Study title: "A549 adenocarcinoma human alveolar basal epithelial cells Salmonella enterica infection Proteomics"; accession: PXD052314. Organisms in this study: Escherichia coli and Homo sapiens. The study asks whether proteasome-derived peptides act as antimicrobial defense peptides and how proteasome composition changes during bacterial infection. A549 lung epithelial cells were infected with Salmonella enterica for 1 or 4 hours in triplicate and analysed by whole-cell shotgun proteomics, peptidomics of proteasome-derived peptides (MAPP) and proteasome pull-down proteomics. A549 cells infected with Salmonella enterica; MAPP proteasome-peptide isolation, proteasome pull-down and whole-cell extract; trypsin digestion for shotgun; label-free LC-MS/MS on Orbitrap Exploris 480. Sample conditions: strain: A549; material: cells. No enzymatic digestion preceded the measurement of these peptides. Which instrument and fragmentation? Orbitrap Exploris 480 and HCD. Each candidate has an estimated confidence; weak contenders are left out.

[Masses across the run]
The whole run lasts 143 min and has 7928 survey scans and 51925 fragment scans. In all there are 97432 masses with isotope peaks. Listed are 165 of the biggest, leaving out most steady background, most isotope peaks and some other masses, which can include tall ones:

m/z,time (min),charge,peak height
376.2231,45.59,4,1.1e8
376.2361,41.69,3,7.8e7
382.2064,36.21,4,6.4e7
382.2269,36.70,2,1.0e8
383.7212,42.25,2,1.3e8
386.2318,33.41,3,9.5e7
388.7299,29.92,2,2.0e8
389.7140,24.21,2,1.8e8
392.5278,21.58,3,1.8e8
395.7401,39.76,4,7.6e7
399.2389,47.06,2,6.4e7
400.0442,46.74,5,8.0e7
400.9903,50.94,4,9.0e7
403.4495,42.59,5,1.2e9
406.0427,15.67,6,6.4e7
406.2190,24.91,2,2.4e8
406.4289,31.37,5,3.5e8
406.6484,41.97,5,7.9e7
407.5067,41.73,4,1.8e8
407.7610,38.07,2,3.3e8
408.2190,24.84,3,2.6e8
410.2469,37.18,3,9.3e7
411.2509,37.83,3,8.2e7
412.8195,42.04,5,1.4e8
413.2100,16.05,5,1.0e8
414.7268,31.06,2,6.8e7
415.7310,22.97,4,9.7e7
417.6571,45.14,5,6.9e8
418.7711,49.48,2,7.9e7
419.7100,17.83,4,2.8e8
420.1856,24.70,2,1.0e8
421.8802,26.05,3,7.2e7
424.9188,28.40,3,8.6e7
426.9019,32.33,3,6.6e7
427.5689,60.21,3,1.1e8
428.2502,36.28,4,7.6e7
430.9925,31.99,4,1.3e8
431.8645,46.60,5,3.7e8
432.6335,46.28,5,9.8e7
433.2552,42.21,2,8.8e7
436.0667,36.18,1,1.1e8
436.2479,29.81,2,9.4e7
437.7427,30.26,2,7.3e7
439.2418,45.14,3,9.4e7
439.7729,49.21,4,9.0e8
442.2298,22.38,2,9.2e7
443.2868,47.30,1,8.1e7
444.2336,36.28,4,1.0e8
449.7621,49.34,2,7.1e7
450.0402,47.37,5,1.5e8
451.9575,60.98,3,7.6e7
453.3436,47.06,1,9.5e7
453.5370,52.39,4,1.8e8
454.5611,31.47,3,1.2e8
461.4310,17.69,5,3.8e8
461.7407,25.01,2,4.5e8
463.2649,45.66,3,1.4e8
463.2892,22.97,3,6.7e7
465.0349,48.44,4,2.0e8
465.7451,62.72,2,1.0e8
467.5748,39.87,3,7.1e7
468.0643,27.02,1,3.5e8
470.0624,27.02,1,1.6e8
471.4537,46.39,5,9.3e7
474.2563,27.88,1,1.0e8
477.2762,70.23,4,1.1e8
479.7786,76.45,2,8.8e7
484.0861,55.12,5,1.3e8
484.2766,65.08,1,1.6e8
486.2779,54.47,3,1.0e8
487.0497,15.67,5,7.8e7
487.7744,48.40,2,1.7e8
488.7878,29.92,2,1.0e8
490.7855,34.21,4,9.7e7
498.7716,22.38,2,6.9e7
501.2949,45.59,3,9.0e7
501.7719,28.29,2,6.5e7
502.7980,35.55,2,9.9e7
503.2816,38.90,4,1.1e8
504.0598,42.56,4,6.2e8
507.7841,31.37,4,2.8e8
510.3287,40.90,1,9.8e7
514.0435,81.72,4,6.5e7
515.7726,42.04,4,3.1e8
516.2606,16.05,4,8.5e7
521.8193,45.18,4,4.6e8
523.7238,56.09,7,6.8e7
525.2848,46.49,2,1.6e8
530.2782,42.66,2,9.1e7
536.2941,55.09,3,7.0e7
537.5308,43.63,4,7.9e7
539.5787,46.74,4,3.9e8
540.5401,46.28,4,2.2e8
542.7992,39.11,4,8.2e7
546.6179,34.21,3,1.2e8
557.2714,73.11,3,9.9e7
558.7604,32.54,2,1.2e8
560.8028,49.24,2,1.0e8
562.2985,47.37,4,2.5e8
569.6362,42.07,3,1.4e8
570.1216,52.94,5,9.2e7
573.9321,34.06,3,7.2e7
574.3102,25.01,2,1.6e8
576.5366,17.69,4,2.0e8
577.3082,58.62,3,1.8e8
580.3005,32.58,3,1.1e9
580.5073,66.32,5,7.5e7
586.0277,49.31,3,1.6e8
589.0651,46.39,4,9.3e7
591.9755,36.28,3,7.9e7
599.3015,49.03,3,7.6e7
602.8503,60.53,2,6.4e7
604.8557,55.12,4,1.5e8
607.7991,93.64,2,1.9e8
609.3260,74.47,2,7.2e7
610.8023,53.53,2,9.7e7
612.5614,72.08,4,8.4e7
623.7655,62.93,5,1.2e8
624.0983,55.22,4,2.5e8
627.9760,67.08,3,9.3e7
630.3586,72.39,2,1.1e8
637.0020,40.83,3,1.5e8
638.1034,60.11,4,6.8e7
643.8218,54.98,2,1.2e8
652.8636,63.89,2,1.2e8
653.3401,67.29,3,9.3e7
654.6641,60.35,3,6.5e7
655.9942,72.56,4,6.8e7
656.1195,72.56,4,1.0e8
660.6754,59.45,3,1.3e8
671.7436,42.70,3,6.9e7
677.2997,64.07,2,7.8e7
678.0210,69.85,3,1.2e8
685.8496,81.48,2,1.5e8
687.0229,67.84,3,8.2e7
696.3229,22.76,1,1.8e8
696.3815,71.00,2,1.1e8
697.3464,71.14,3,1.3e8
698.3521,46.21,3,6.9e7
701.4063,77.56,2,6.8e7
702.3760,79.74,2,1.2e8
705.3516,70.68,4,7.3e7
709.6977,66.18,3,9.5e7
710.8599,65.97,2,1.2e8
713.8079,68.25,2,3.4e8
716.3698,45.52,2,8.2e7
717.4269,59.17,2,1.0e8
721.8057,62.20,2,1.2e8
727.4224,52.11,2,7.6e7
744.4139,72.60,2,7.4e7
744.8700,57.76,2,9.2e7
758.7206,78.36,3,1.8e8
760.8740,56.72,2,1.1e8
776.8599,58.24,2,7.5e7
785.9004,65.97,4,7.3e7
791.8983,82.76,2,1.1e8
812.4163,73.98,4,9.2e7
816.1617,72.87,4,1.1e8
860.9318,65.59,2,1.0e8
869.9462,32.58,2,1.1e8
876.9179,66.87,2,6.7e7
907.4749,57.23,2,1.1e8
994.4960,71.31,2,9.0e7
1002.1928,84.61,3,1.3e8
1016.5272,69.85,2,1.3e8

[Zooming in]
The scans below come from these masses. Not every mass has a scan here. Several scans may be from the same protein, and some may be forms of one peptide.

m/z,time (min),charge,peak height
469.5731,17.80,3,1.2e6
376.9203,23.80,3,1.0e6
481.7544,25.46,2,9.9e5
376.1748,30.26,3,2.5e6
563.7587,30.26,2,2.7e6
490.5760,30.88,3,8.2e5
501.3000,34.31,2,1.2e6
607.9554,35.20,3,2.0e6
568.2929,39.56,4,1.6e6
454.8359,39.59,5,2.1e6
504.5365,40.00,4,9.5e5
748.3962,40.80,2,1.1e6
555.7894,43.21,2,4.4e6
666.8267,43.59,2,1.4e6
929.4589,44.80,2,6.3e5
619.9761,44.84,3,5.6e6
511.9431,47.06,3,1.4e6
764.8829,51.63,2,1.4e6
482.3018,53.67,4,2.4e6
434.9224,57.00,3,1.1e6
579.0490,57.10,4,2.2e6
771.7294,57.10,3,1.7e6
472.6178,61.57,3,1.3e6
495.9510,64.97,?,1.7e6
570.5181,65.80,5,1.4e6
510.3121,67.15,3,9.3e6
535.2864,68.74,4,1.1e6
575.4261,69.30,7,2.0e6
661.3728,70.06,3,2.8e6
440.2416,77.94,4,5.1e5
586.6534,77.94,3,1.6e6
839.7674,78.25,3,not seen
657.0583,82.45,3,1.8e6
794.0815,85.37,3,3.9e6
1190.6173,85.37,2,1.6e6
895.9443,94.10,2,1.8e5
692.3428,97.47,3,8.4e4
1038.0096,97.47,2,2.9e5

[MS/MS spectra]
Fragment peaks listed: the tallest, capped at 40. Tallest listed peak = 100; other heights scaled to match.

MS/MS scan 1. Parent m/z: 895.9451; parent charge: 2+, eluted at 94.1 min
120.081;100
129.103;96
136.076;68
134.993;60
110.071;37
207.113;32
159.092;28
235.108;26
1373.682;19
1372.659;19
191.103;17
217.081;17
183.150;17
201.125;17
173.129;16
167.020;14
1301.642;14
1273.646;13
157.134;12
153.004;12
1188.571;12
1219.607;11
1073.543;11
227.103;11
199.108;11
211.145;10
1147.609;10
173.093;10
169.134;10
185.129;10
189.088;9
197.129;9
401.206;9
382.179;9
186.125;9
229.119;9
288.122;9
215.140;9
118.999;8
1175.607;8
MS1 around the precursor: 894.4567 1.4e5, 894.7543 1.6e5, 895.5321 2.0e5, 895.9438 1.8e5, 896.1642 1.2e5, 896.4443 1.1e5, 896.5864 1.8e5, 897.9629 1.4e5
Best match: SFFFDFRGPSIALDTA (confidence 90%)
Ions assigned: 120.081 (immonium F) | 207.113 (a2+) | 235.108 (b2+) | 1372.659 (b12+) | 191.103 (y2+) | 1301.642 (b11+) | 1147.609 (y11+) | 173.093 (y2-H2O+) | 401.206 (y4-H2O+) | 382.179 (b3+) | 288.122 (y3-H2O+)

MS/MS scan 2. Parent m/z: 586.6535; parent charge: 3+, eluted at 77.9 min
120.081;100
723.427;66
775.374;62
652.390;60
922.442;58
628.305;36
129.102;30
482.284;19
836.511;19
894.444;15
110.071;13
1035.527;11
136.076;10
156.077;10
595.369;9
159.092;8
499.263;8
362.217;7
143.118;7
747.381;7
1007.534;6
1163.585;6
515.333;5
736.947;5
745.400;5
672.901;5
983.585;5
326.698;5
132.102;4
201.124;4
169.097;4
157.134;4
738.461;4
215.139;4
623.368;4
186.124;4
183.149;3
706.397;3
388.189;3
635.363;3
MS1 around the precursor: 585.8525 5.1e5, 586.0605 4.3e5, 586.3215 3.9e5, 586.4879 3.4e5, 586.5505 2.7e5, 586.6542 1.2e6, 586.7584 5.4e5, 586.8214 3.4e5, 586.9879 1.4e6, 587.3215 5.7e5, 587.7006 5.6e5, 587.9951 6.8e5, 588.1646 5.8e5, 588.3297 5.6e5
Best match: RDNLEFFLAGIGRLH (confidence 99%)
Ions assigned: 120.081 (immonium F) | 723.427 (y7+) | 775.374 (b6+) | 652.390 (y6+) | 922.442 (b7+) | 628.305 (b5+) | 482.284 (y4+) | 836.511 (y8+) | 894.444 (a7+) | 110.071 (immonium H) | 1035.527 (b8+) | 156.077 (y1+) | 595.369 (y5+) | 499.263 (b4+) | 362.217 (y7++) | 747.381 (a6+) | 1007.534 (a8+) | 1163.585 (b10+) | 745.400 (b13++) | 983.585 (y9+) | 326.698 (y6++) | 706.397 (y7-NH3+) | 388.189 (b6++) | 635.363 (y6-NH3+)

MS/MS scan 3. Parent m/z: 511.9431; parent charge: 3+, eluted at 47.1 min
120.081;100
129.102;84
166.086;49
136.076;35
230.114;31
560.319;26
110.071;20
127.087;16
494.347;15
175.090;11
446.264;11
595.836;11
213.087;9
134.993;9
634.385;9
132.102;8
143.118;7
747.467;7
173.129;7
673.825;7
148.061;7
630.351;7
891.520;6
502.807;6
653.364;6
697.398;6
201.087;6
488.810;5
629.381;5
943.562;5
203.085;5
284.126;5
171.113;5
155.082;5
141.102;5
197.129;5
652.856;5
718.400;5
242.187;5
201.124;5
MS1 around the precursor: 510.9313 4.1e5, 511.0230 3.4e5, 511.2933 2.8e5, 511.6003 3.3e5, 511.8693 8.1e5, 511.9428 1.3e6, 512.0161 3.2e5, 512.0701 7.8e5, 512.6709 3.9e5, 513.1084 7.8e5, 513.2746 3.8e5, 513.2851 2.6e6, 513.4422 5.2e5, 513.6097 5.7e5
Best match: GIGRLHLSGIDANPN (confidence 99%)
Ions assigned: 230.114 (y2+) | 560.319 (b11++) | 110.071 (immonium H) | 446.264 (b9++) | 595.836 (b12++) | 213.087 (y2-NH3+) | 634.385 (b6+) | 143.118 (a2+) | 747.467 (b7+) | 891.520 (b9+) | 502.807 (b10++) | 171.113 (b2+) | 652.856 (b13++)

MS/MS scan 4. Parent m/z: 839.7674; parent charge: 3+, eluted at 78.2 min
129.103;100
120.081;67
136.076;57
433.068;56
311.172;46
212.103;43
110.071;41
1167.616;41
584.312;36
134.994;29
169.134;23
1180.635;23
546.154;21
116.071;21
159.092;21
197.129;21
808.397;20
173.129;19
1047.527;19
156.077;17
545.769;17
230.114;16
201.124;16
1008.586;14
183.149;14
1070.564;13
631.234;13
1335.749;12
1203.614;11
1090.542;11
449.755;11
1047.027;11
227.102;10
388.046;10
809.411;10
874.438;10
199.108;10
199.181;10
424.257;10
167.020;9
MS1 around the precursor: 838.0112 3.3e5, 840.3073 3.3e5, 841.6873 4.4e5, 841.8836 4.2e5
Best match: HLSGIDANPNALFPPVEFPAPRGT (confidence 90%)
Ions assigned: 120.081 (immonium F) | 110.071 (immonium H) | 1167.616 (y11+) | 584.312 (y11++) | 808.397 (b8+) | 545.769 (b11++) | 1070.564 (y10+) | 1203.614 (b12+) | 874.438 (y8+)

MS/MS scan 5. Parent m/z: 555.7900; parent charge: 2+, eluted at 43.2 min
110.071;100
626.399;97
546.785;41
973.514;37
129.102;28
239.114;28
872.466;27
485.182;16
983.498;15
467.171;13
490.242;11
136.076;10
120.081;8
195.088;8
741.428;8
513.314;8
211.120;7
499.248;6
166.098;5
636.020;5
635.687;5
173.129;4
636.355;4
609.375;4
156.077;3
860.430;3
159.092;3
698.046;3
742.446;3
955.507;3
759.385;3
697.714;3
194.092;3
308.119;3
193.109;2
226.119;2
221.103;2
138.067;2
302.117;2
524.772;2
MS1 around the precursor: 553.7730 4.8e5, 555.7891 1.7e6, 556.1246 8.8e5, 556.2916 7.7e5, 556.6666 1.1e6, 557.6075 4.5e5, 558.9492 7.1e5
Best match: HTMDPQLRL (confidence 99%)
Ions assigned: 110.071 (immonium H) | 626.399 (y5+) | 546.785 (prec-H2O++) | 973.514 (y8+) | 239.114 (b2+) | 872.466 (y7+) | 485.182 (b4+) | 467.171 (b4-H2O+) | 490.242 (b8++) | 741.428 (y6+) | 211.120 (a2+) | 609.375 (y5-NH3+) | 955.507 (y8-H2O+) | 226.119 (internal PQ) | 221.103 (b2-H2O+)

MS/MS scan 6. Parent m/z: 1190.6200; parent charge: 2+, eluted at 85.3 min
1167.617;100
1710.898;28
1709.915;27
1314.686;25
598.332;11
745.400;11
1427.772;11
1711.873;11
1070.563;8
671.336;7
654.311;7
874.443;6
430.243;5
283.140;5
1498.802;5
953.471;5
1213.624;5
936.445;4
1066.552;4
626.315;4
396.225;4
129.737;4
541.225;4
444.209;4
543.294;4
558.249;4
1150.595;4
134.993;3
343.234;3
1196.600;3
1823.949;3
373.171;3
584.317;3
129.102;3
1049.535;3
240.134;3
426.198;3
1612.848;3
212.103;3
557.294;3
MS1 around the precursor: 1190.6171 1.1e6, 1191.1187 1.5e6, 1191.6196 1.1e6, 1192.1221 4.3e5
Against scan 4, this peptide measures about 137.05 Da lighter. The peaks in common include scan 4's y8+, y10+, y11+ and y11++. Shifted by that mass: that scan's b8+ to 671.336 (b7+ here), b12+ to 1066.552 (b11+ here).
Best match: LSGIDANPNALFPPVEFPAPRGT (confidence 99%)
Ions assigned: 1167.617 (y11+) | 1709.915 (y16+) | 1314.686 (y12+) | 598.332 (y6+) | 745.400 (y7+) | 1427.772 (y13+) | 1070.563 (y10+) | 671.336 (b7+) | 654.311 (b7-NH3+) | 874.443 (y8+) | 430.243 (y4+) | 283.140 (internal ANP) | 1498.802 (y14+) | 953.471 (b10+) | 1213.624 (b12+) | 936.445 (b10-NH3+) | 1066.552 (b11+) | 396.225 (internal PNAL) | 543.294 (internal PNALF) | 1150.595 (y11-NH3+) | 1196.600 (b12-NH3+) | 1823.949 (y17+) | 373.171 (internal SGID) | 584.317 (y11++) | 1049.535 (b11-NH3+) | 240.134 (b3-H2O+) | 1612.848 (y15+) | 212.103 (internal NP) | 557.294 (b6+)

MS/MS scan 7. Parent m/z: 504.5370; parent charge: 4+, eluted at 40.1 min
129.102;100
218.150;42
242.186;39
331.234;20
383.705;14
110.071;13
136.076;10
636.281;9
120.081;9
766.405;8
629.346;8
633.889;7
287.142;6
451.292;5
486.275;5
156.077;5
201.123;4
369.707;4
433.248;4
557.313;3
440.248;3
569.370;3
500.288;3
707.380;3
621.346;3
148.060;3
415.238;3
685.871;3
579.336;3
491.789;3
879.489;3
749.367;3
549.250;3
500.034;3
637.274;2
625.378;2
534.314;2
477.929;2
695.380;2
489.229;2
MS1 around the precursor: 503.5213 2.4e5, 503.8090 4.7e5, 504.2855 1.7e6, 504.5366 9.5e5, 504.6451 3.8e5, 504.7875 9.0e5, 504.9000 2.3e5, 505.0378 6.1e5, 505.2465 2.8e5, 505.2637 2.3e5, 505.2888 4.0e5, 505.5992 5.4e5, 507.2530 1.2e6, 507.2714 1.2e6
Best match: RQLTLRKLQELSSKADE (confidence 90%)
Ions assigned: 636.281 (y6+) | 633.889 (b10++) | 569.370 (b9++) | 500.288 (prec-NH3++++) | 148.060 (y1+) | 749.367 (y7+) | 549.250 (y5+) | 500.034 (prec-H2O++++) | 625.378 (b10-NH3++)

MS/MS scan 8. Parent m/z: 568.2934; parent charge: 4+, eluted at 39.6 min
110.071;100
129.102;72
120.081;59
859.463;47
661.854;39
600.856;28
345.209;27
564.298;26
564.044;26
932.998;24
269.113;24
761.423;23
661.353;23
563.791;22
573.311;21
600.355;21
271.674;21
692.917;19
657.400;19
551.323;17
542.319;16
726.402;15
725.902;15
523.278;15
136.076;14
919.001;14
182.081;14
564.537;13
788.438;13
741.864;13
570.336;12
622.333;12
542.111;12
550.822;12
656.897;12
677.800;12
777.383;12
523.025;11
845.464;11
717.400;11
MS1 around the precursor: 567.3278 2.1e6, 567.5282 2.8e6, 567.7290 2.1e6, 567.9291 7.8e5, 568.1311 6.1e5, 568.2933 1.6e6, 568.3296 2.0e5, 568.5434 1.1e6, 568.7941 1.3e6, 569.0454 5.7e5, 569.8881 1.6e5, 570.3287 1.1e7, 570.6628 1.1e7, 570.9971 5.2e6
Best match: RKEGVFAKEVRTGGMAFHSY (confidence 90%)
Ions assigned: 110.071 (immonium H) | 120.081 (immonium F) | 859.463 (b16++) | 564.298 (prec-H2O++++ 13C2) | 564.044 (prec-H2O++++ 13C) | 932.998 (b17++) | 269.113 (y2+) | 563.791 (prec-H2O++++) | 573.311 (b16+++) | 136.076 (immonium Y) | 182.081 (y1+) | 788.438 (b7+) | 741.864 (y13++) | 570.336 (b5+) | 622.333 (b17+++) | 777.383 (y14++) | 717.400 (b6+)

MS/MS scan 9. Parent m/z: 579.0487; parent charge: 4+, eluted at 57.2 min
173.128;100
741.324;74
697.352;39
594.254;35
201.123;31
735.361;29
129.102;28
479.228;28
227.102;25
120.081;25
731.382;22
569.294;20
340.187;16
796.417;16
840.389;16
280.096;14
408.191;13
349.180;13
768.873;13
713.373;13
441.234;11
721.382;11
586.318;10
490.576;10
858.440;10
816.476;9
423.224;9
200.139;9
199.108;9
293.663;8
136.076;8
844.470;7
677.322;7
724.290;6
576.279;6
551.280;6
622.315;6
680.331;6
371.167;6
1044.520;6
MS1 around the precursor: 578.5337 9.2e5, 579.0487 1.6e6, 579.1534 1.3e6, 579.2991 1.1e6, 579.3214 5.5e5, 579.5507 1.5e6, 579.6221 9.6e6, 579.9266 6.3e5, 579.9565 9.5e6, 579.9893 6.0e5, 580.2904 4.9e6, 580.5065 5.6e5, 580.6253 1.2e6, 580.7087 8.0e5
Best match: RWLSTSIPEAQWHSSLARTS (confidence 90%)
Ions assigned: 735.361 (y13++) | 731.382 (b6+) | 713.373 (b6-H2O+) | 721.382 (y7+) | 490.576 (y13+++) | 858.440 (y8+) | 816.476 (a7+) | 844.470 (b7+) | 622.315 (y11++) | 1044.520 (y9+)

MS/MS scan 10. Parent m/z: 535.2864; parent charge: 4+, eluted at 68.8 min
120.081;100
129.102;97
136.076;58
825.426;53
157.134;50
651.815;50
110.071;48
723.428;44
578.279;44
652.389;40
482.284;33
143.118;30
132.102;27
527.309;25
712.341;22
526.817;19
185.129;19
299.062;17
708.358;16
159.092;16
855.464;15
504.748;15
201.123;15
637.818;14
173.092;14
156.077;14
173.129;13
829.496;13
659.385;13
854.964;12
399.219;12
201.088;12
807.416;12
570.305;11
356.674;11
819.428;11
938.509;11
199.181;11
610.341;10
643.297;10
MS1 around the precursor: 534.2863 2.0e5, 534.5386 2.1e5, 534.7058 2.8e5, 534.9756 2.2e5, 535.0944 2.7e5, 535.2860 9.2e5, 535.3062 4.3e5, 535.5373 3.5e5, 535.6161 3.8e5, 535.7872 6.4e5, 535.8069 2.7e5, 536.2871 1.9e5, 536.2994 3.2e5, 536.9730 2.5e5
Compared with scan 2, this peptide measures about 380.18 Da heavier. The peaks in common include that scan's y1+, y4+, y6+ and y7+. Moved by the same mass, divided by the ion's charge: that scan's b6++ to 578.279 (b9++ here).
Best match: KDHRDNLEFFLAGIGRLH (confidence 90%)
Ions assigned: 120.081 (immonium F) | 651.815 (b10++) | 110.071 (immonium H) | 723.428 (y7+) | 578.279 (b9++) | 652.389 (y6+) | 482.284 (y4+) | 708.358 (b11++) | 504.748 (b8++) | 156.077 (y1+) | 643.297 (b10-NH3++)

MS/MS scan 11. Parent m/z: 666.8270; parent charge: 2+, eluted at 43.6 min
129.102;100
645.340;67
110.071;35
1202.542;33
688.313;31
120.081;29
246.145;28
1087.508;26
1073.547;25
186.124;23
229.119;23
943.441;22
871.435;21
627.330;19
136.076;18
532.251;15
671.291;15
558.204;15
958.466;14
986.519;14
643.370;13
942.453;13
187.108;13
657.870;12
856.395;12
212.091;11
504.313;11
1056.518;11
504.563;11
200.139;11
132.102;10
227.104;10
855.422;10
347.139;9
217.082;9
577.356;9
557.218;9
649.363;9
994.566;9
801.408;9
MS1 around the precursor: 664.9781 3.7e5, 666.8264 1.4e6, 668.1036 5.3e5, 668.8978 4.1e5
Best match: AGMSGKLPESENL (confidence 99%)
Ions assigned: 645.340 (b7+) | 688.313 (y6+) | 246.145 (y2+) | 1087.508 (b11+) | 1073.547 (y10+) | 186.124 (internal GK) | 229.119 (y2-NH3+) | 871.435 (b9+) | 627.330 (b7-H2O+) | 532.251 (b6+) | 671.291 (y6-NH3+) | 958.466 (b10+) | 986.519 (y9+) | 1056.518 (y10-NH3+) | 132.102 (y1+) | 227.104 (internal PE) | 347.139 (b4+) | 217.082 (internal ES) | 557.218 (internal PESEN)

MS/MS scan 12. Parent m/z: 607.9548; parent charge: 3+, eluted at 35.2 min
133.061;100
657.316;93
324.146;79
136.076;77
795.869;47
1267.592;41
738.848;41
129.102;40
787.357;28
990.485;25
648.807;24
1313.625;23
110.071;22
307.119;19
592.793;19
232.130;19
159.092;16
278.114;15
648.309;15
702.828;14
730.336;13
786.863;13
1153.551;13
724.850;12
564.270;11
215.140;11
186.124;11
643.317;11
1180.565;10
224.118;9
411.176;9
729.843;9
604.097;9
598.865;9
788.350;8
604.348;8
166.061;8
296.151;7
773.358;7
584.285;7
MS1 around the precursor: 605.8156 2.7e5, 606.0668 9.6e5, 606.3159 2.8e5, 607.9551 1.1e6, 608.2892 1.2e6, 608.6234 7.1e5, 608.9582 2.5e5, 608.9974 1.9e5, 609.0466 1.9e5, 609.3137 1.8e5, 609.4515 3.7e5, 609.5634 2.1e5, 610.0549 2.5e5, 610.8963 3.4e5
Best match: WHSSLARTSSAEYNVN (confidence 90%)
Ions assigned: 133.061 (y1+) | 657.316 (b12++) | 324.146 (b2+) | 136.076 (immonium Y) | 795.869 (b14++) | 738.848 (b13++) | 787.357 (b14-NH3++) | 648.807 (b12-NH3++) | 1313.625 (b12+) | 110.071 (immonium H) | 592.793 (b11++) | 232.130 (y2+) | 159.092 (immonium W) | 278.114 (internal YN) | 648.309 (b12-H2O++) | 730.336 (b13-NH3++) | 786.863 (b14-H2O++) | 411.176 (b3+) | 729.843 (b13-H2O++) | 296.151 (a2+) | 584.285 (b11-NH3++)

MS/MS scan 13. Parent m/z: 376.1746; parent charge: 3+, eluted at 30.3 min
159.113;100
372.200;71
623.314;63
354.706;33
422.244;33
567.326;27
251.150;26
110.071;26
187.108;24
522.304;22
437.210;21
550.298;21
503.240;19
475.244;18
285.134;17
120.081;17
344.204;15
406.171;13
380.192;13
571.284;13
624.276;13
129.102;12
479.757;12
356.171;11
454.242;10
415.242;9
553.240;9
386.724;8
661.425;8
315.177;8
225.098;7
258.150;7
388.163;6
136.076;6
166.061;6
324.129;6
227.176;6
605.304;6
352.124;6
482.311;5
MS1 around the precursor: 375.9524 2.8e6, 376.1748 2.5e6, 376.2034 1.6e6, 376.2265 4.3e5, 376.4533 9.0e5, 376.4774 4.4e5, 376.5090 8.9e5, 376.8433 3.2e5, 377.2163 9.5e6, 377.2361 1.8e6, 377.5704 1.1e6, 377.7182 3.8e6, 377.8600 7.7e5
Best match: RTGGMAFHSY (confidence 99%)
Ions assigned: 372.200 (b4+) | 110.071 (immonium H) | 503.240 (b5+) | 475.244 (a5+) | 120.081 (immonium F) | 344.204 (a4+) | 406.171 (y3+) | 624.276 (y5+) | 356.171 (internal AFH) | 553.240 (y4+) | 315.177 (b3+) | 388.163 (y3-H2O+) | 136.076 (immonium Y)

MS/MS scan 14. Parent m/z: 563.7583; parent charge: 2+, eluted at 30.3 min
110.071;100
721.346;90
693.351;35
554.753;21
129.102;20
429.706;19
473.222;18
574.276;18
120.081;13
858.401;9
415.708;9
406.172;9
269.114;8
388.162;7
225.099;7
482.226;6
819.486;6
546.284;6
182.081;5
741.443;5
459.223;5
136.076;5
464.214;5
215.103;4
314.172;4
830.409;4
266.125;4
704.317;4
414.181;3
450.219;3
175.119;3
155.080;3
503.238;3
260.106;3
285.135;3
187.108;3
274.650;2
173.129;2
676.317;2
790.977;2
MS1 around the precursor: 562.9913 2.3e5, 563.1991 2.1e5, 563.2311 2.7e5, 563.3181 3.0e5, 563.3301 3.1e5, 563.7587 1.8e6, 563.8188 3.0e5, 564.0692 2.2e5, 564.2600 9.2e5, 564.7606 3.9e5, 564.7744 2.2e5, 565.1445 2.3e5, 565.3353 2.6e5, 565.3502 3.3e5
Best match: RTGGMAFHSY (confidence 99%)
Ions assigned: 110.071 (immonium H) | 721.346 (b7+) | 693.351 (a7+) | 554.753 (prec-H2O++) | 429.706 (b8++) | 473.222 (b9++) | 574.276 (b6+) | 120.081 (immonium F) | 858.401 (b8+) | 406.172 (y3+) | 269.114 (y2+) | 388.162 (y3-H2O+) | 225.099 (internal HS) | 546.284 (a6+) | 182.081 (y1+) | 136.076 (immonium Y) | 464.214 (b9-H2O++) | 830.409 (a8+) | 704.317 (b7-NH3+) | 503.238 (b5+) | 260.106 (internal GMA) | 285.135 (internal FH)

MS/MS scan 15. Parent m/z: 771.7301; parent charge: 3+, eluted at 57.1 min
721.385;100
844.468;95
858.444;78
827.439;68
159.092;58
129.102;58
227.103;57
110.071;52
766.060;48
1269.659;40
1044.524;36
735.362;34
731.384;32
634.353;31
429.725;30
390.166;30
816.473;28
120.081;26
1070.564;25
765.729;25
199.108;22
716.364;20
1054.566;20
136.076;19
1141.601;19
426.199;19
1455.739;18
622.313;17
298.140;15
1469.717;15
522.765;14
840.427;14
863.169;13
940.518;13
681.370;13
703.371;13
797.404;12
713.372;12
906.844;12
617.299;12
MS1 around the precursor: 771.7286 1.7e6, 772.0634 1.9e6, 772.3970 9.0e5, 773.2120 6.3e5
Same neutral mass as scan 9, at another charge and at about the same time. Recurring here: that scan's b6+, b7+, y7+, y8+, y9+, y11++ and y13++.
Best match: RWLSTSIPEAQWHSSLARTS (confidence 90%)
Ions assigned: 721.385 (y7+) | 844.468 (b7+) | 858.444 (y8+) | 827.439 (b7-NH3+) | 159.092 (immonium W) | 227.103 (internal PE) | 110.071 (immonium H) | 766.060 (prec-NH3+++) | 1269.659 (b11+) | 1044.524 (y9+) | 735.362 (y13++) | 731.384 (b6+) | 634.353 (y6+) | 429.725 (y8++) | 816.473 (a7+) | 1070.564 (b9+) | 765.729 (prec-H2O+++) | 199.108 (internal PE-CO) | 1141.601 (b10+) | 426.199 (internal PEAQ) | 1455.739 (b12+) | 622.313 (y11++) | 298.140 (internal PEA) | 1469.717 (y13+) | 522.765 (y9++) | 840.427 (b14++) | 703.371 (y7-H2O+) | 713.372 (b6-H2O+)

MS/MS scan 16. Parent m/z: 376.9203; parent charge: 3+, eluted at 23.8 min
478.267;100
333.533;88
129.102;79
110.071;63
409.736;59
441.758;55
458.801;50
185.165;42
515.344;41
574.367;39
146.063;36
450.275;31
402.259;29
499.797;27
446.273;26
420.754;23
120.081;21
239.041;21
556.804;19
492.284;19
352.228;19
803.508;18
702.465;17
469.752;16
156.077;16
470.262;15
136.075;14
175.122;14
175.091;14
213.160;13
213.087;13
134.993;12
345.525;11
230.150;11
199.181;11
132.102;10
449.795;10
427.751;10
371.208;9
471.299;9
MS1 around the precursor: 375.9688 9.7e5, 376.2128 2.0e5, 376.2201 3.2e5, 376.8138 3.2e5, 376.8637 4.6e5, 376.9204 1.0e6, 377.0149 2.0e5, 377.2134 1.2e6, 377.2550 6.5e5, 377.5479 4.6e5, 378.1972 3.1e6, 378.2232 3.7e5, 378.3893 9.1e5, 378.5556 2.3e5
Best match: VLLTKKSLAR (confidence 99%)
Ions assigned: 458.801 (y8++) | 185.165 (a2+) | 515.344 (y9++) | 574.367 (y5+) | 402.259 (y7++) | 446.273 (y4+) | 803.508 (y7+) | 702.465 (y6+) | 175.122 (y1+) | 213.160 (b2+) | 449.795 (y8-H2O++)

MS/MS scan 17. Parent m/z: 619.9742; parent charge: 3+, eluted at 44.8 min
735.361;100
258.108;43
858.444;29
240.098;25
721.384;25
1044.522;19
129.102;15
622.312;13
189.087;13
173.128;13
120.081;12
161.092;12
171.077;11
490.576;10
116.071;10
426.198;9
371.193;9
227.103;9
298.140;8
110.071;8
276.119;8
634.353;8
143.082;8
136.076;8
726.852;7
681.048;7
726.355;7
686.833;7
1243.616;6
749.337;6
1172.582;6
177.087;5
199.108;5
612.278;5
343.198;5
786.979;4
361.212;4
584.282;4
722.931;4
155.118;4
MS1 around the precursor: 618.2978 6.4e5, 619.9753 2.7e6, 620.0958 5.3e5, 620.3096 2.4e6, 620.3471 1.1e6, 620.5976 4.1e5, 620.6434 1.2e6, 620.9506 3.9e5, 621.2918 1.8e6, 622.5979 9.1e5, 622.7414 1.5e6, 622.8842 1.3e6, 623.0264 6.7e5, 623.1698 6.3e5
Relative to scan 9, this peptide measures about 455.26 Da lighter. Recurring here: scan 9's y7+, y8+, y9+, y11++ and y13++. Moved by the same mass: that scan's b6+ to 276.119 (b3+ here).
Best match: STSIPEAQWHSSLARTS (confidence 99%)
Ions assigned: 735.361 (y13++) | 258.108 (b3-H2O+) | 858.444 (y8+) | 721.384 (y7+) | 1044.522 (y9+) | 622.312 (y11++) | 189.087 (b2+) | 161.092 (a2+) | 171.077 (b2-H2O+) | 426.198 (internal PEAQ) | 371.193 (b4-H2O+) | 227.103 (internal PE) | 298.140 (internal PEA) | 110.071 (immonium H) | 276.119 (b3+) | 634.353 (y6+) | 726.852 (y13-NH3++) | 726.355 (y13-H2O++) | 686.833 (y12++) | 1243.616 (y11+) | 749.337 (internal PEAQWH) | 1172.582 (y10+) | 199.108 (internal PE-CO) | 612.278 (internal PEAQW)

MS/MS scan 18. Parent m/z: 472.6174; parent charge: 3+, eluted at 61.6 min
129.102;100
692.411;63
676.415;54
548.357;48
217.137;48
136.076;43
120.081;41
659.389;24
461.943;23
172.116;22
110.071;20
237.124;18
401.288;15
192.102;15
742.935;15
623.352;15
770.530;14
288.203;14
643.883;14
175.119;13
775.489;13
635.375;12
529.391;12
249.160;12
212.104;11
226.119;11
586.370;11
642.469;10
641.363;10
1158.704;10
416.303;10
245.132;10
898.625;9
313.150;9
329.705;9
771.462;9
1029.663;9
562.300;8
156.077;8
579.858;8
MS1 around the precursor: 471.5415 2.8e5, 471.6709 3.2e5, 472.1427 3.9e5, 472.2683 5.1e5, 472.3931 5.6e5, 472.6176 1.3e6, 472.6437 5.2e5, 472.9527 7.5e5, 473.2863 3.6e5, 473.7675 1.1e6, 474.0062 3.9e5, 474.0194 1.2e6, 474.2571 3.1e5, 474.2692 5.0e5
Best match: LKPNTSVQFLRL (confidence 90%)
Ions assigned: 676.415 (y5+) | 548.357 (y4+) | 120.081 (immonium F) | 659.389 (y5-NH3+) | 401.288 (y3+) | 623.352 (b6-H2O+) | 288.203 (y2+) | 775.489 (y6+) | 641.363 (b6+) | 313.150 (internal PNT)

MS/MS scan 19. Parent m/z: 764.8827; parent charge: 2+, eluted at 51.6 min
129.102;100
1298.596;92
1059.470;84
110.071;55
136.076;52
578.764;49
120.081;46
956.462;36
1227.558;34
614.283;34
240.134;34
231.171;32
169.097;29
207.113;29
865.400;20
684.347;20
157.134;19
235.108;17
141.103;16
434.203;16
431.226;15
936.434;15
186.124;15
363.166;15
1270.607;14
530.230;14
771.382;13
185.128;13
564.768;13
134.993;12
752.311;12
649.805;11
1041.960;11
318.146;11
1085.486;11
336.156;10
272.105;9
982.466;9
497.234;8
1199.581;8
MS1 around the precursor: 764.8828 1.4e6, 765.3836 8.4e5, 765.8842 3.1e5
Best match: AYQAIHSGQCPAAIV (confidence 99%)
Ions assigned: 1298.596 (b13+) | 1059.470 (b10+) | 110.071 (immonium H) | 136.076 (immonium Y) | 578.764 (b11++) | 956.462 (b9+) | 1227.558 (b12+) | 614.283 (b12++) | 240.134 (internal PAA) | 231.171 (y2+) | 169.097 (internal PA) | 207.113 (a2+) | 684.347 (b6+) | 157.134 (internal AI-CO) | 235.108 (b2+) | 141.103 (internal PA-CO) | 434.203 (b4+) | 363.166 (b3+) | 1270.607 (a13+) | 771.382 (b7+) | 185.128 (internal AI) | 649.805 (b13++) | 272.105 (internal CPA)

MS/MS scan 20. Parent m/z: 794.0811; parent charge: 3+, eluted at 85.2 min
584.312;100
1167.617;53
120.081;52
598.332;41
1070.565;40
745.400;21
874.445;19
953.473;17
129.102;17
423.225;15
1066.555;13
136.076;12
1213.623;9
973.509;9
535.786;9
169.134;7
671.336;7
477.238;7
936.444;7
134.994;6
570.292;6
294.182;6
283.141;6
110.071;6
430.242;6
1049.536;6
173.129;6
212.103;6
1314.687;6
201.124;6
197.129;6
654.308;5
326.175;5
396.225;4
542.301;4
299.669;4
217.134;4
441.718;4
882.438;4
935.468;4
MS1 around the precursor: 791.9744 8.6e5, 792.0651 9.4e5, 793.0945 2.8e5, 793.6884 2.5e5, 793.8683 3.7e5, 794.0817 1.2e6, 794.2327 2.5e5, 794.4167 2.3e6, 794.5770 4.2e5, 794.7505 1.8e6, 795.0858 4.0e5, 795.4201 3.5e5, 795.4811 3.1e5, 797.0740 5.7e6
Same neutral mass as scan 6, at another charge and at about the same time. The peaks in common include scan 6's y4+, y6+, y7+, y8+, y10+, y11+, y11++ and y12+.
Best match: LSGIDANPNALFPPVEFPAPRGT (confidence 99%)
Ions assigned: 584.312 (y11++) | 1167.617 (y11+) | 120.081 (immonium F) | 598.332 (y6+) | 1070.565 (y10+) | 745.400 (y7+) | 874.445 (y8+) | 953.473 (b10+) | 423.225 (internal PPVE) | 1066.555 (b11+) | 1213.623 (b12+) | 973.509 (y9+) | 535.786 (y10++) | 169.134 (internal PV-CO) | 671.336 (b7+) | 936.444 (b10-NH3+) | 570.292 (internal PPVEF) | 294.182 (internal PPV) | 283.141 (internal ANP) | 430.242 (y4+) | 1049.536 (b11-NH3+) | 173.129 (a2+) | 212.103 (internal NP) | 1314.687 (y12+) | 201.124 (b2+) | 197.129 (internal PV) | 654.308 (b7-NH3+) | 396.225 (internal PNAL) | 299.669 (y6++) | 882.438 (b9+) | 935.468 (b10-H2O+)

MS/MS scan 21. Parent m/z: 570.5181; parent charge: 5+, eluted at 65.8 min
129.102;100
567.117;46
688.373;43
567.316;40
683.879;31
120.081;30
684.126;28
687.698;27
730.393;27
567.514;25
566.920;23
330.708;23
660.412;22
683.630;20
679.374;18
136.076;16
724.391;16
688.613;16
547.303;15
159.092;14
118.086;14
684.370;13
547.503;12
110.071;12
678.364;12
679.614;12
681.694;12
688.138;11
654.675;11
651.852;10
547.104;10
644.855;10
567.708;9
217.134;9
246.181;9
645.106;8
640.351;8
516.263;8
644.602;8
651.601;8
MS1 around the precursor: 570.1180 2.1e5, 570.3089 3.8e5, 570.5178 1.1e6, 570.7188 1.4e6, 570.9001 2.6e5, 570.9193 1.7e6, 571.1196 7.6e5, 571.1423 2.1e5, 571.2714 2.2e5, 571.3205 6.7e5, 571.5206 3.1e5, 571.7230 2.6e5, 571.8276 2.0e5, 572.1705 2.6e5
Best match: MRLDRFRDSILRSDEAVKPFGLKV (confidence 90%)
Ions assigned: 567.117 (prec-NH3^5) | 567.316 (prec-NH3^5 13C) | 120.081 (immonium F) | 687.698 (b17+++) | 730.393 (b18+++) | 567.514 (prec-NH3^5 13C2) | 566.920 (prec-H2O^5) | 330.708 (y6++) | 660.412 (y6+) | 118.086 (y1+) | 654.675 (b16+++) | 246.181 (y2+) | 516.263 (b4+)

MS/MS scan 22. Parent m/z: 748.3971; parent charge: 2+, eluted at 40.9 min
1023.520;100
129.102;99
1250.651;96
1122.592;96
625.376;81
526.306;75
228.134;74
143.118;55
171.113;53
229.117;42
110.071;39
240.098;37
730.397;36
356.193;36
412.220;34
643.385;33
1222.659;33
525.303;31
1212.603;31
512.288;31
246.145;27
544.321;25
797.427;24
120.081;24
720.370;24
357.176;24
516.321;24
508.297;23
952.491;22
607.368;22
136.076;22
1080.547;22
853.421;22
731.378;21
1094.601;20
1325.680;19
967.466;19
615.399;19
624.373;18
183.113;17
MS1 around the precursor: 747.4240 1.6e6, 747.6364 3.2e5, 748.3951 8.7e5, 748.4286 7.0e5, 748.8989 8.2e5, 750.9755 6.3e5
Best match: AVLGGERGGPEVQQV (confidence 90%)
Ions assigned: 1023.520 (b11+) | 1250.651 (b13+) | 1122.592 (b12+) | 228.134 (y2-H2O+) | 143.118 (a2+) | 171.113 (b2+) | 229.117 (y2-NH3+) | 356.193 (y3-H2O+) | 1222.659 (a13+) | 1212.603 (y12+) | 246.145 (y2+) | 797.427 (b9+) | 357.176 (y3-NH3+) | 952.491 (y9-NH3+) | 1080.547 (y10-H2O+) | 1094.601 (a12+) | 1325.680 (y13+)

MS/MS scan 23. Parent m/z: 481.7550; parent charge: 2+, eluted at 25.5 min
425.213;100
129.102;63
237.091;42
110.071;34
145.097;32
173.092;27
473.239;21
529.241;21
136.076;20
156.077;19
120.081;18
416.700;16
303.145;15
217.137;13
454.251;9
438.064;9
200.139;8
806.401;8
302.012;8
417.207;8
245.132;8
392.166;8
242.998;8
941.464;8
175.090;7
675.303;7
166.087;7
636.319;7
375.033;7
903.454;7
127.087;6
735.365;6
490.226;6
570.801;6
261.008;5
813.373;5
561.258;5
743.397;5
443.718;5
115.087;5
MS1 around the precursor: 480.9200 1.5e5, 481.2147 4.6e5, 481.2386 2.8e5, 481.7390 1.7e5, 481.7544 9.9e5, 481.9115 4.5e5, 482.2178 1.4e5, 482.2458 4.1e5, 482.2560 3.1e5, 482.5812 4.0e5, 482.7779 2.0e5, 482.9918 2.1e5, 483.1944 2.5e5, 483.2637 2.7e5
Best match: RAMMANRL (confidence 90%)
Ions assigned: 473.239 (prec-NH3++) | 806.401 (y7+) | 675.303 (b6+) | 735.365 (y6+) | 490.226 (b4+) | 561.258 (b5+)

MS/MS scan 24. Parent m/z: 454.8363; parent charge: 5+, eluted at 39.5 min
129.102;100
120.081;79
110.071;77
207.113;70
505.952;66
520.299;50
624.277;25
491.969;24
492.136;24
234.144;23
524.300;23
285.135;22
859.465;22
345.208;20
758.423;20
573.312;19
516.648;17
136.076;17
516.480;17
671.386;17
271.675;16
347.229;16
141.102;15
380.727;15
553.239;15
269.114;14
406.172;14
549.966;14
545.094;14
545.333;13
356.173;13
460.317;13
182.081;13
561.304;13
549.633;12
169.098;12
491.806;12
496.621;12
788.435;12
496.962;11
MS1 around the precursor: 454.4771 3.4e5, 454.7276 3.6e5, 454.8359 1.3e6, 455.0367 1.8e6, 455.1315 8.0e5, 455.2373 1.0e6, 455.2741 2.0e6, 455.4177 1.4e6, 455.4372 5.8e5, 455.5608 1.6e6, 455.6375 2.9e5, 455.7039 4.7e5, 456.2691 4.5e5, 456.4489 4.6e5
Same neutral mass as scan 8, at another charge and at about the same time. The peaks in common include scan 8's b7+, b16++, b16+++, y1+ and y2+.
Best match: RKEGVFAKEVRTGGMAFHSY (confidence 90%)
Ions assigned: 120.081 (immonium F) | 110.071 (immonium H) | 505.952 (b14+++) | 624.277 (y5+) | 285.135 (internal FH) | 859.465 (b16++) | 758.423 (b14++) | 573.312 (b16+++) | 136.076 (immonium Y) | 553.239 (y4+) | 269.114 (y2+) | 406.172 (y3+) | 549.966 (b15+++ 13C) | 356.173 (internal AFH) | 182.081 (y1+) | 549.633 (b15+++) | 788.435 (b7+)

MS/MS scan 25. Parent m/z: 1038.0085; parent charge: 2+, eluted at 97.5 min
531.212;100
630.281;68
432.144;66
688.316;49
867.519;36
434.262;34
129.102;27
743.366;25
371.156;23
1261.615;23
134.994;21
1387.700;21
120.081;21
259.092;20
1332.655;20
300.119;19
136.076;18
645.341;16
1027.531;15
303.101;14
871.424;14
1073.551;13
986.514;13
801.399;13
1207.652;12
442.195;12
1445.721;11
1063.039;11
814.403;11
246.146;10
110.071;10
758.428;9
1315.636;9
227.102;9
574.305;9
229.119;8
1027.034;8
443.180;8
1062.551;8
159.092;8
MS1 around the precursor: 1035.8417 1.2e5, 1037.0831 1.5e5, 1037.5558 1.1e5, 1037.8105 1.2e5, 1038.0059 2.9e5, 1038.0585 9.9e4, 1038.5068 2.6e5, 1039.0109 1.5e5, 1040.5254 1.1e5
Against scan 11, the neutral mass is about 742.36 Da heavier. Shared peaks include that scan's y2+, y6+, y9+ and y10+. Moved by the same mass: that scan's b7+ to 1387.700 (b13+ here).
Best match: [Acetyl]-MEEVVIAGMSGKLPESENL (confidence 99%)
Ions assigned: 531.212 (b4+) | 630.281 (b5+) | 432.144 (b3+) | 688.316 (y6+) | 743.366 (b6+) | 1261.615 (y12+) | 1387.700 (b13+) | 259.092 (internal EE) | 1332.655 (y13+) | 303.101 (b2+) | 871.424 (b8+) | 1073.551 (y10+) | 986.514 (y9+) | 801.399 (y7+) | 1445.721 (y14+) | 814.403 (b7+) | 246.146 (y2+) | 227.102 (internal PE) | 229.119 (y2-NH3+) | 443.180 (internal PESE)

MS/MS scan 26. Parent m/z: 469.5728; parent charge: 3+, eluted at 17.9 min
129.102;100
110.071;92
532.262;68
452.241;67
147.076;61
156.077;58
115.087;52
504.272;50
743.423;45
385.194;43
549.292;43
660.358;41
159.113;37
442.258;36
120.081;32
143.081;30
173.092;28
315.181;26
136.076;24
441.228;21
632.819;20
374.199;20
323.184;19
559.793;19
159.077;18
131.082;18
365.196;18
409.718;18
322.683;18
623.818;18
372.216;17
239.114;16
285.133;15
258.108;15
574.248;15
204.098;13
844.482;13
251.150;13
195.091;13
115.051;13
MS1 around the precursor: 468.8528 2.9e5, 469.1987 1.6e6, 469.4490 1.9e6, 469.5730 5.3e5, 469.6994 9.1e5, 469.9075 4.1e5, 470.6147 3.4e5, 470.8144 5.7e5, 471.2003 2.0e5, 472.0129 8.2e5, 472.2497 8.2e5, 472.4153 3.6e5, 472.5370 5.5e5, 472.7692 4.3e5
Best match: AAEQYTPKAKYH (confidence 90%)
Ions assigned: 110.071 (immonium H) | 156.077 (y1+) | 115.087 (a2+) | 504.272 (y8++) | 743.423 (y6+) | 143.081 (b2+) | 136.076 (immonium Y) | 632.819 (y10++) | 559.793 (y9-NH3++) | 623.818 (y10-H2O++) | 372.216 (y6++) | 844.482 (y7+)

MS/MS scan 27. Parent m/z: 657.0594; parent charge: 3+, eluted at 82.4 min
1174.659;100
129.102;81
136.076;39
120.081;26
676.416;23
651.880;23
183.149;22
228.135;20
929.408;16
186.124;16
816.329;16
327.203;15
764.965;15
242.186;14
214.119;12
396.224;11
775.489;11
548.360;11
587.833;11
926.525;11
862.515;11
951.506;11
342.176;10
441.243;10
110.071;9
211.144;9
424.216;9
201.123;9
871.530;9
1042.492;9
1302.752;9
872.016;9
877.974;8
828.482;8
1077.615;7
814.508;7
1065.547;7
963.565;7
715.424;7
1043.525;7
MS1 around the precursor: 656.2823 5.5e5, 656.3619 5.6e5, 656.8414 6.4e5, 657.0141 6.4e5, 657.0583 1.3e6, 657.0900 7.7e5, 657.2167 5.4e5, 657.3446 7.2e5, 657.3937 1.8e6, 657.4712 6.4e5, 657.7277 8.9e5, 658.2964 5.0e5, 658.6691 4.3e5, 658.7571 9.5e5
Relative to scan 18, this peptide measures about 553.33 Da heavier. Recurring here: scan 18's y4+, y5+ and y6+.
Best match: GGINVLLKPNTSVQFLRL (confidence 99%)
Ions assigned: 1174.659 (y10+) | 120.081 (immonium F) | 676.416 (y5+) | 651.880 (y11++) | 228.135 (b3+) | 186.124 (internal NV-CO) | 327.203 (internal INV) | 764.965 (y13++) | 242.186 (internal LK) | 214.119 (internal NV) | 775.489 (y6+) | 548.360 (y4+) | 587.833 (y10++) | 862.515 (y7+) | 342.176 (b4+) | 441.243 (b5+) | 424.216 (b5-NH3+) | 871.530 (y15++) | 1302.752 (y11+) | 1077.615 (y9+) | 814.508 (y14++) | 963.565 (y8+)

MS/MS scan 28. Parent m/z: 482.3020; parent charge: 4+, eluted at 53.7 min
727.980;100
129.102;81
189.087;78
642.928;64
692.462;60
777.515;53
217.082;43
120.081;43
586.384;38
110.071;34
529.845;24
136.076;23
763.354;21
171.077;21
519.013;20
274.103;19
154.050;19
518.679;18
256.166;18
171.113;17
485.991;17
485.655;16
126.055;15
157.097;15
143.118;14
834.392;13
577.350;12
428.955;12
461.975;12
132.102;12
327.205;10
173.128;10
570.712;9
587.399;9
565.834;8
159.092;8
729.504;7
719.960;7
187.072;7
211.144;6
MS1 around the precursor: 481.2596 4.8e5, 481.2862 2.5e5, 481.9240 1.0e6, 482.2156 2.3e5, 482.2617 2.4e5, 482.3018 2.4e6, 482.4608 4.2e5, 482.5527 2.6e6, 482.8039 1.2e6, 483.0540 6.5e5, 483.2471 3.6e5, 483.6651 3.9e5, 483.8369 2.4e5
Best match: SEGVVAVLLTKKSLARRV (confidence 90%)
Ions assigned: 727.980 (y13++) | 129.102 (internal GV-CO) | 189.087 (a2+) | 642.928 (y11++) | 692.462 (y12++) | 777.515 (y14++) | 217.082 (b2+) | 586.384 (y10++) | 529.845 (y9++) | 519.013 (y14+++ 13C) | 274.103 (b3+) | 518.679 (y14+++) | 256.166 (internal GVV) | 171.113 (internal VA) | 485.991 (y13+++ 13C) | 485.655 (y13+++) | 157.097 (internal GV) | 143.118 (internal VA-CO) | 428.955 (y11+++) | 461.975 (y12+++) | 327.205 (internal GVVA) | 570.712 (y16+++) | 187.072 (internal EG)

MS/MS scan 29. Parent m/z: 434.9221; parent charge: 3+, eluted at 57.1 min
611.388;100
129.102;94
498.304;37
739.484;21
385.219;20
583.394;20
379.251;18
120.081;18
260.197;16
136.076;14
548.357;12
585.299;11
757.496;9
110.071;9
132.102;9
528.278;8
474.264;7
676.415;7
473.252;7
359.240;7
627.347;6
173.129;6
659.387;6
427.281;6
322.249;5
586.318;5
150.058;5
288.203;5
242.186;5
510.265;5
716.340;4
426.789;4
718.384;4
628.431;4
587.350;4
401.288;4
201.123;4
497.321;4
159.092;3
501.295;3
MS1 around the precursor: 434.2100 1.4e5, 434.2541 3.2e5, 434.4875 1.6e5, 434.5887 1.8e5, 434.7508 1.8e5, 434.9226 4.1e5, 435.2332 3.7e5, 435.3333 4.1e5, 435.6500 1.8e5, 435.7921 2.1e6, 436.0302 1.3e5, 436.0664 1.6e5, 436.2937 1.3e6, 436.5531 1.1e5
Relative to scan 18, this peptide measures about 113.09 Da lighter. Shared peaks include that scan's y2+, y3+, y4+ and y5+. Shifted by that mass: that scan's b6+ to 528.278 (b5+ here).
Best match: KPNTSVQFLRL (confidence 90%)
Ions assigned: 120.081 (immonium F) | 548.357 (y4+) | 132.102 (y1+) | 528.278 (b5+) | 676.415 (y5+) | 627.347 (b6+) | 659.387 (y5-NH3+) | 288.203 (y2+) | 510.265 (b5-H2O+) | 401.288 (y3+)

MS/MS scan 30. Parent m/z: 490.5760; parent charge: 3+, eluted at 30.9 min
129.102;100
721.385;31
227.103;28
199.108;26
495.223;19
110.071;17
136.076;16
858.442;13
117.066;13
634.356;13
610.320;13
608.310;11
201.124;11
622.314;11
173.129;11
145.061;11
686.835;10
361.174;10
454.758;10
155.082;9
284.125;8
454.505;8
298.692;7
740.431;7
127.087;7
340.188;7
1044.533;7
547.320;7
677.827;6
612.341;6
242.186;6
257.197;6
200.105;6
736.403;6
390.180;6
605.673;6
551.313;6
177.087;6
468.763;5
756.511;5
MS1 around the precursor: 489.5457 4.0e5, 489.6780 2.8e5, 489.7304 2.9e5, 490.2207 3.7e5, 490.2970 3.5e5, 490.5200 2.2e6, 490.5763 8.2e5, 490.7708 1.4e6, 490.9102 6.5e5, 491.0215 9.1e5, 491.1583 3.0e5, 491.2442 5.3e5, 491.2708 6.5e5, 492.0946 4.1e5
Against scan 17, the neutral mass is about 388.19 Da lighter. Shared peaks include scan 17's y6+, y7+, y8+, y9+, y11++ and y12++.
Best match: PEAQWHSSLARTS (confidence 99%)
Ions assigned: 721.385 (y7+) | 227.103 (b2+) | 199.108 (a2+) | 110.071 (immonium H) | 858.442 (y8+) | 634.356 (y6+) | 622.314 (y11++) | 686.835 (y12++) | 1044.533 (y9+) | 547.320 (y5+) | 677.827 (y12-H2O++)

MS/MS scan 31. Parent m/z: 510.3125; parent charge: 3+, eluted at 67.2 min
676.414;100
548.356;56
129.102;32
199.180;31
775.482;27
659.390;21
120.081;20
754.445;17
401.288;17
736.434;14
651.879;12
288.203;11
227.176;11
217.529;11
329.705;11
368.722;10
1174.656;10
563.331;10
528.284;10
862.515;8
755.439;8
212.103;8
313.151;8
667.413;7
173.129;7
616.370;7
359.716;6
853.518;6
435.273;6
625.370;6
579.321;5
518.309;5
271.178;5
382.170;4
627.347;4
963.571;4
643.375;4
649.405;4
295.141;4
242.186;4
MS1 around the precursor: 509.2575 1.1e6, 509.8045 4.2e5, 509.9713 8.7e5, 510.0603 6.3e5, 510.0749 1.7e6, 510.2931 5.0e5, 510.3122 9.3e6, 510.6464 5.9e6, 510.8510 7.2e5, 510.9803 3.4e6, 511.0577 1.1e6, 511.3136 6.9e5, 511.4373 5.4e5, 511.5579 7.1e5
Relative to scan 18, the neutral mass is about 113.09 Da heavier. The peaks in common include scan 18's y2+, y3+, y4+, y5+ and y6+. Moved by the same mass: scan 18's b6+ to 754.445 (b7+ here).
Best match: LLKPNTSVQFLRL (confidence 99%)
Ions assigned: 676.414 (y5+) | 548.356 (y4+) | 199.180 (a2+) | 775.482 (y6+) | 659.390 (y5-NH3+) | 120.081 (immonium F) | 754.445 (b7+) | 401.288 (y3+) | 736.434 (b7-H2O+) | 651.879 (y11++) | 288.203 (y2+) | 227.176 (b2+) | 368.722 (b7-H2O++) | 1174.656 (y10+) | 862.515 (y7+) | 212.103 (internal PN) | 313.151 (internal PNT) | 667.413 (b6+) | 853.518 (b8+) | 579.321 (y10-NH3++) | 271.178 (y2-NH3+) | 963.571 (y8+) | 649.405 (b6-H2O+) | 295.141 (internal PNT-H2O) | 242.186 (internal LK)

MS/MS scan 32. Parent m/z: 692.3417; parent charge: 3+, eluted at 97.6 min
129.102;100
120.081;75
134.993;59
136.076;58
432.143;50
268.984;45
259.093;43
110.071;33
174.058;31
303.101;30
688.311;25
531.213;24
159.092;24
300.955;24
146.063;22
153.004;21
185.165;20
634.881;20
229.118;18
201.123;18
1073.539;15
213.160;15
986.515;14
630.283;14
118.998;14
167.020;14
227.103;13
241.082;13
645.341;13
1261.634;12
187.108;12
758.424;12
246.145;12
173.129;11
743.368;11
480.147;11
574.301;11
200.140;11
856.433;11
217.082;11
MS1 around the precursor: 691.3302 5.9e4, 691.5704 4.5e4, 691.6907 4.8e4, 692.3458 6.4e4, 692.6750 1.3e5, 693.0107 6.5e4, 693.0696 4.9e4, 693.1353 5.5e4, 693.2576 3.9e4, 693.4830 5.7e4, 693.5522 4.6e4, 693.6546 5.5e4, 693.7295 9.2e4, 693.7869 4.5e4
The same neutral mass as scan 25, at another charge and at about the same time. Shared peaks include scan 25's b3+, b4+, b5+, b6+, y2+, y6+, y9+ and y10+.
Best match: [Acetyl]-MEEVVIAGMSGKLPESENL (confidence 99%)
Ions assigned: 432.143 (b3+) | 174.058 (b1+) | 303.101 (b2+) | 688.311 (y6+) | 531.213 (b4+) | 146.063 (a1+) | 229.118 (y2-NH3+) | 1073.539 (y10+) | 986.515 (y9+) | 630.283 (b5+) | 246.145 (y2+) | 743.368 (b6+)

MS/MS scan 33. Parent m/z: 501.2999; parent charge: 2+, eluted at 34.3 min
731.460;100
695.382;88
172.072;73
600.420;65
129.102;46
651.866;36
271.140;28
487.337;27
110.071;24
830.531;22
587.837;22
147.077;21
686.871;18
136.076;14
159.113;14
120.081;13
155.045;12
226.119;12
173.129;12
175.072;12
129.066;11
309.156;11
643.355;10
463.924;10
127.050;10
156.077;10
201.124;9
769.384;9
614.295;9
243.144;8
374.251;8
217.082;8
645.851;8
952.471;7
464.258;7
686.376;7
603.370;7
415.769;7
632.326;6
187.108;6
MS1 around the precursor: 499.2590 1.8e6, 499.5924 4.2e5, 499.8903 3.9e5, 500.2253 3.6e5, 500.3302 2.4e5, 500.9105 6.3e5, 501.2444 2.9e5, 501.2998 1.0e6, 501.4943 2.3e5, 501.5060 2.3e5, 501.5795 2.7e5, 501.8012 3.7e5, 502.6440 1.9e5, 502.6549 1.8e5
Best match: GNVMLLRAK (confidence 99%)
Ions assigned: 731.460 (y6+) | 172.072 (b2+) | 600.420 (y5+) | 129.102 (y1-H2O+) | 271.140 (b3+) | 487.337 (y4+) | 830.531 (y7+) | 155.045 (b2-NH3+) | 201.124 (y2-NH3+) | 243.144 (a3+) | 374.251 (y3+) | 415.769 (y7++)

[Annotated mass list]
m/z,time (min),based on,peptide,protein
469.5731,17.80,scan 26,AAEQYTPKAKYH,FASN
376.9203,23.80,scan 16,VLLTKKSLAR,FASN
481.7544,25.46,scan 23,RAMMANRL,FASN
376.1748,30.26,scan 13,RTGGMAFHSY,FASN
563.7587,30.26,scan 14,RTGGMAFHSY,FASN
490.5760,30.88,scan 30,PEAQWHSSLARTS,FASN
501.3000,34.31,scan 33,GNVMLLRAK,FASN
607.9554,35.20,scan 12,WHSSLARTSSAEYNVN,FASN
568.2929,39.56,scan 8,RKEGVFAKEVRTGGMAFHSY,FASN
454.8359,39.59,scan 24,RKEGVFAKEVRTGGMAFHSY,FASN
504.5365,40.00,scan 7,RQLTLRKLQELSSKADE,FASN
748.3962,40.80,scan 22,AVLGGERGGPEVQQV,FASN
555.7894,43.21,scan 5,HTMDPQLRL,FASN
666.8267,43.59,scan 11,AGMSGKLPESENL,FASN
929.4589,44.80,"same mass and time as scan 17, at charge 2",STSIPEAQWHSSLARTS,FASN
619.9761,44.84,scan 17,STSIPEAQWHSSLARTS,FASN
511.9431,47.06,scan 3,GIGRLHLSGIDANPN,FASN
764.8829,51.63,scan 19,AYQAIHSGQCPAAIV,FASN
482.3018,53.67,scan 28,SEGVVAVLLTKKSLARRV,FASN
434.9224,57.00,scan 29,KPNTSVQFLRL,FASN
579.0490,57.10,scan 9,RWLSTSIPEAQWHSSLARTS,FASN
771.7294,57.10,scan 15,RWLSTSIPEAQWHSSLARTS,FASN
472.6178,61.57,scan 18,LKPNTSVQFLRL,FASN
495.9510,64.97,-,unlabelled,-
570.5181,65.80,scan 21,MRLDRFRDSILRSDEAVKPFGLKV,FASN
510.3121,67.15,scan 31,LLKPNTSVQFLRL,FASN
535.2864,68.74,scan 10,KDHRDNLEFFLAGIGRLH,FASN
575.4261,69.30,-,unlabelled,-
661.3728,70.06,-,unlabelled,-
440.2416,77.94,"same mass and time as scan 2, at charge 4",RDNLEFFLAGIGRLH,FASN
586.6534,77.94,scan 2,RDNLEFFLAGIGRLH,FASN
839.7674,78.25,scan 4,HLSGIDANPNALFPPVEFPAPRGT,FASN
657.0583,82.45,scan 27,GGINVLLKPNTSVQFLRL,FASN
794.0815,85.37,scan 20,LSGIDANPNALFPPVEFPAPRGT,FASN
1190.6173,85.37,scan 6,LSGIDANPNALFPPVEFPAPRGT,FASN
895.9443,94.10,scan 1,SFFFDFRGPSIALDTA,FASN
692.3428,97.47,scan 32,[Acetyl]-MEEVVIAGMSGKLPESENL,FASN
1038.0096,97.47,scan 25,[Acetyl]-MEEVVIAGMSGKLPESENL,FASN

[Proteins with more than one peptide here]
- Scans 1, 2, 3, 4, 5, 6, 7, 8, 9, 10, 11, 12, 13, 14, 15, 16, 17, 18, 19, 20, 21, 22, 23, 24, 25, 26, 27, 28, 29, 30, 31, 32 and 33: 28 peptides of Fatty acid synthase (FASN, P49327). These scans cover residues 1-19, 73-81, 137-160, 171-203, 225-242, 471-485, 511-534, 666-685, 711-737, 787-827, 2180-2196 and 2429-2449 of its 2511 residues.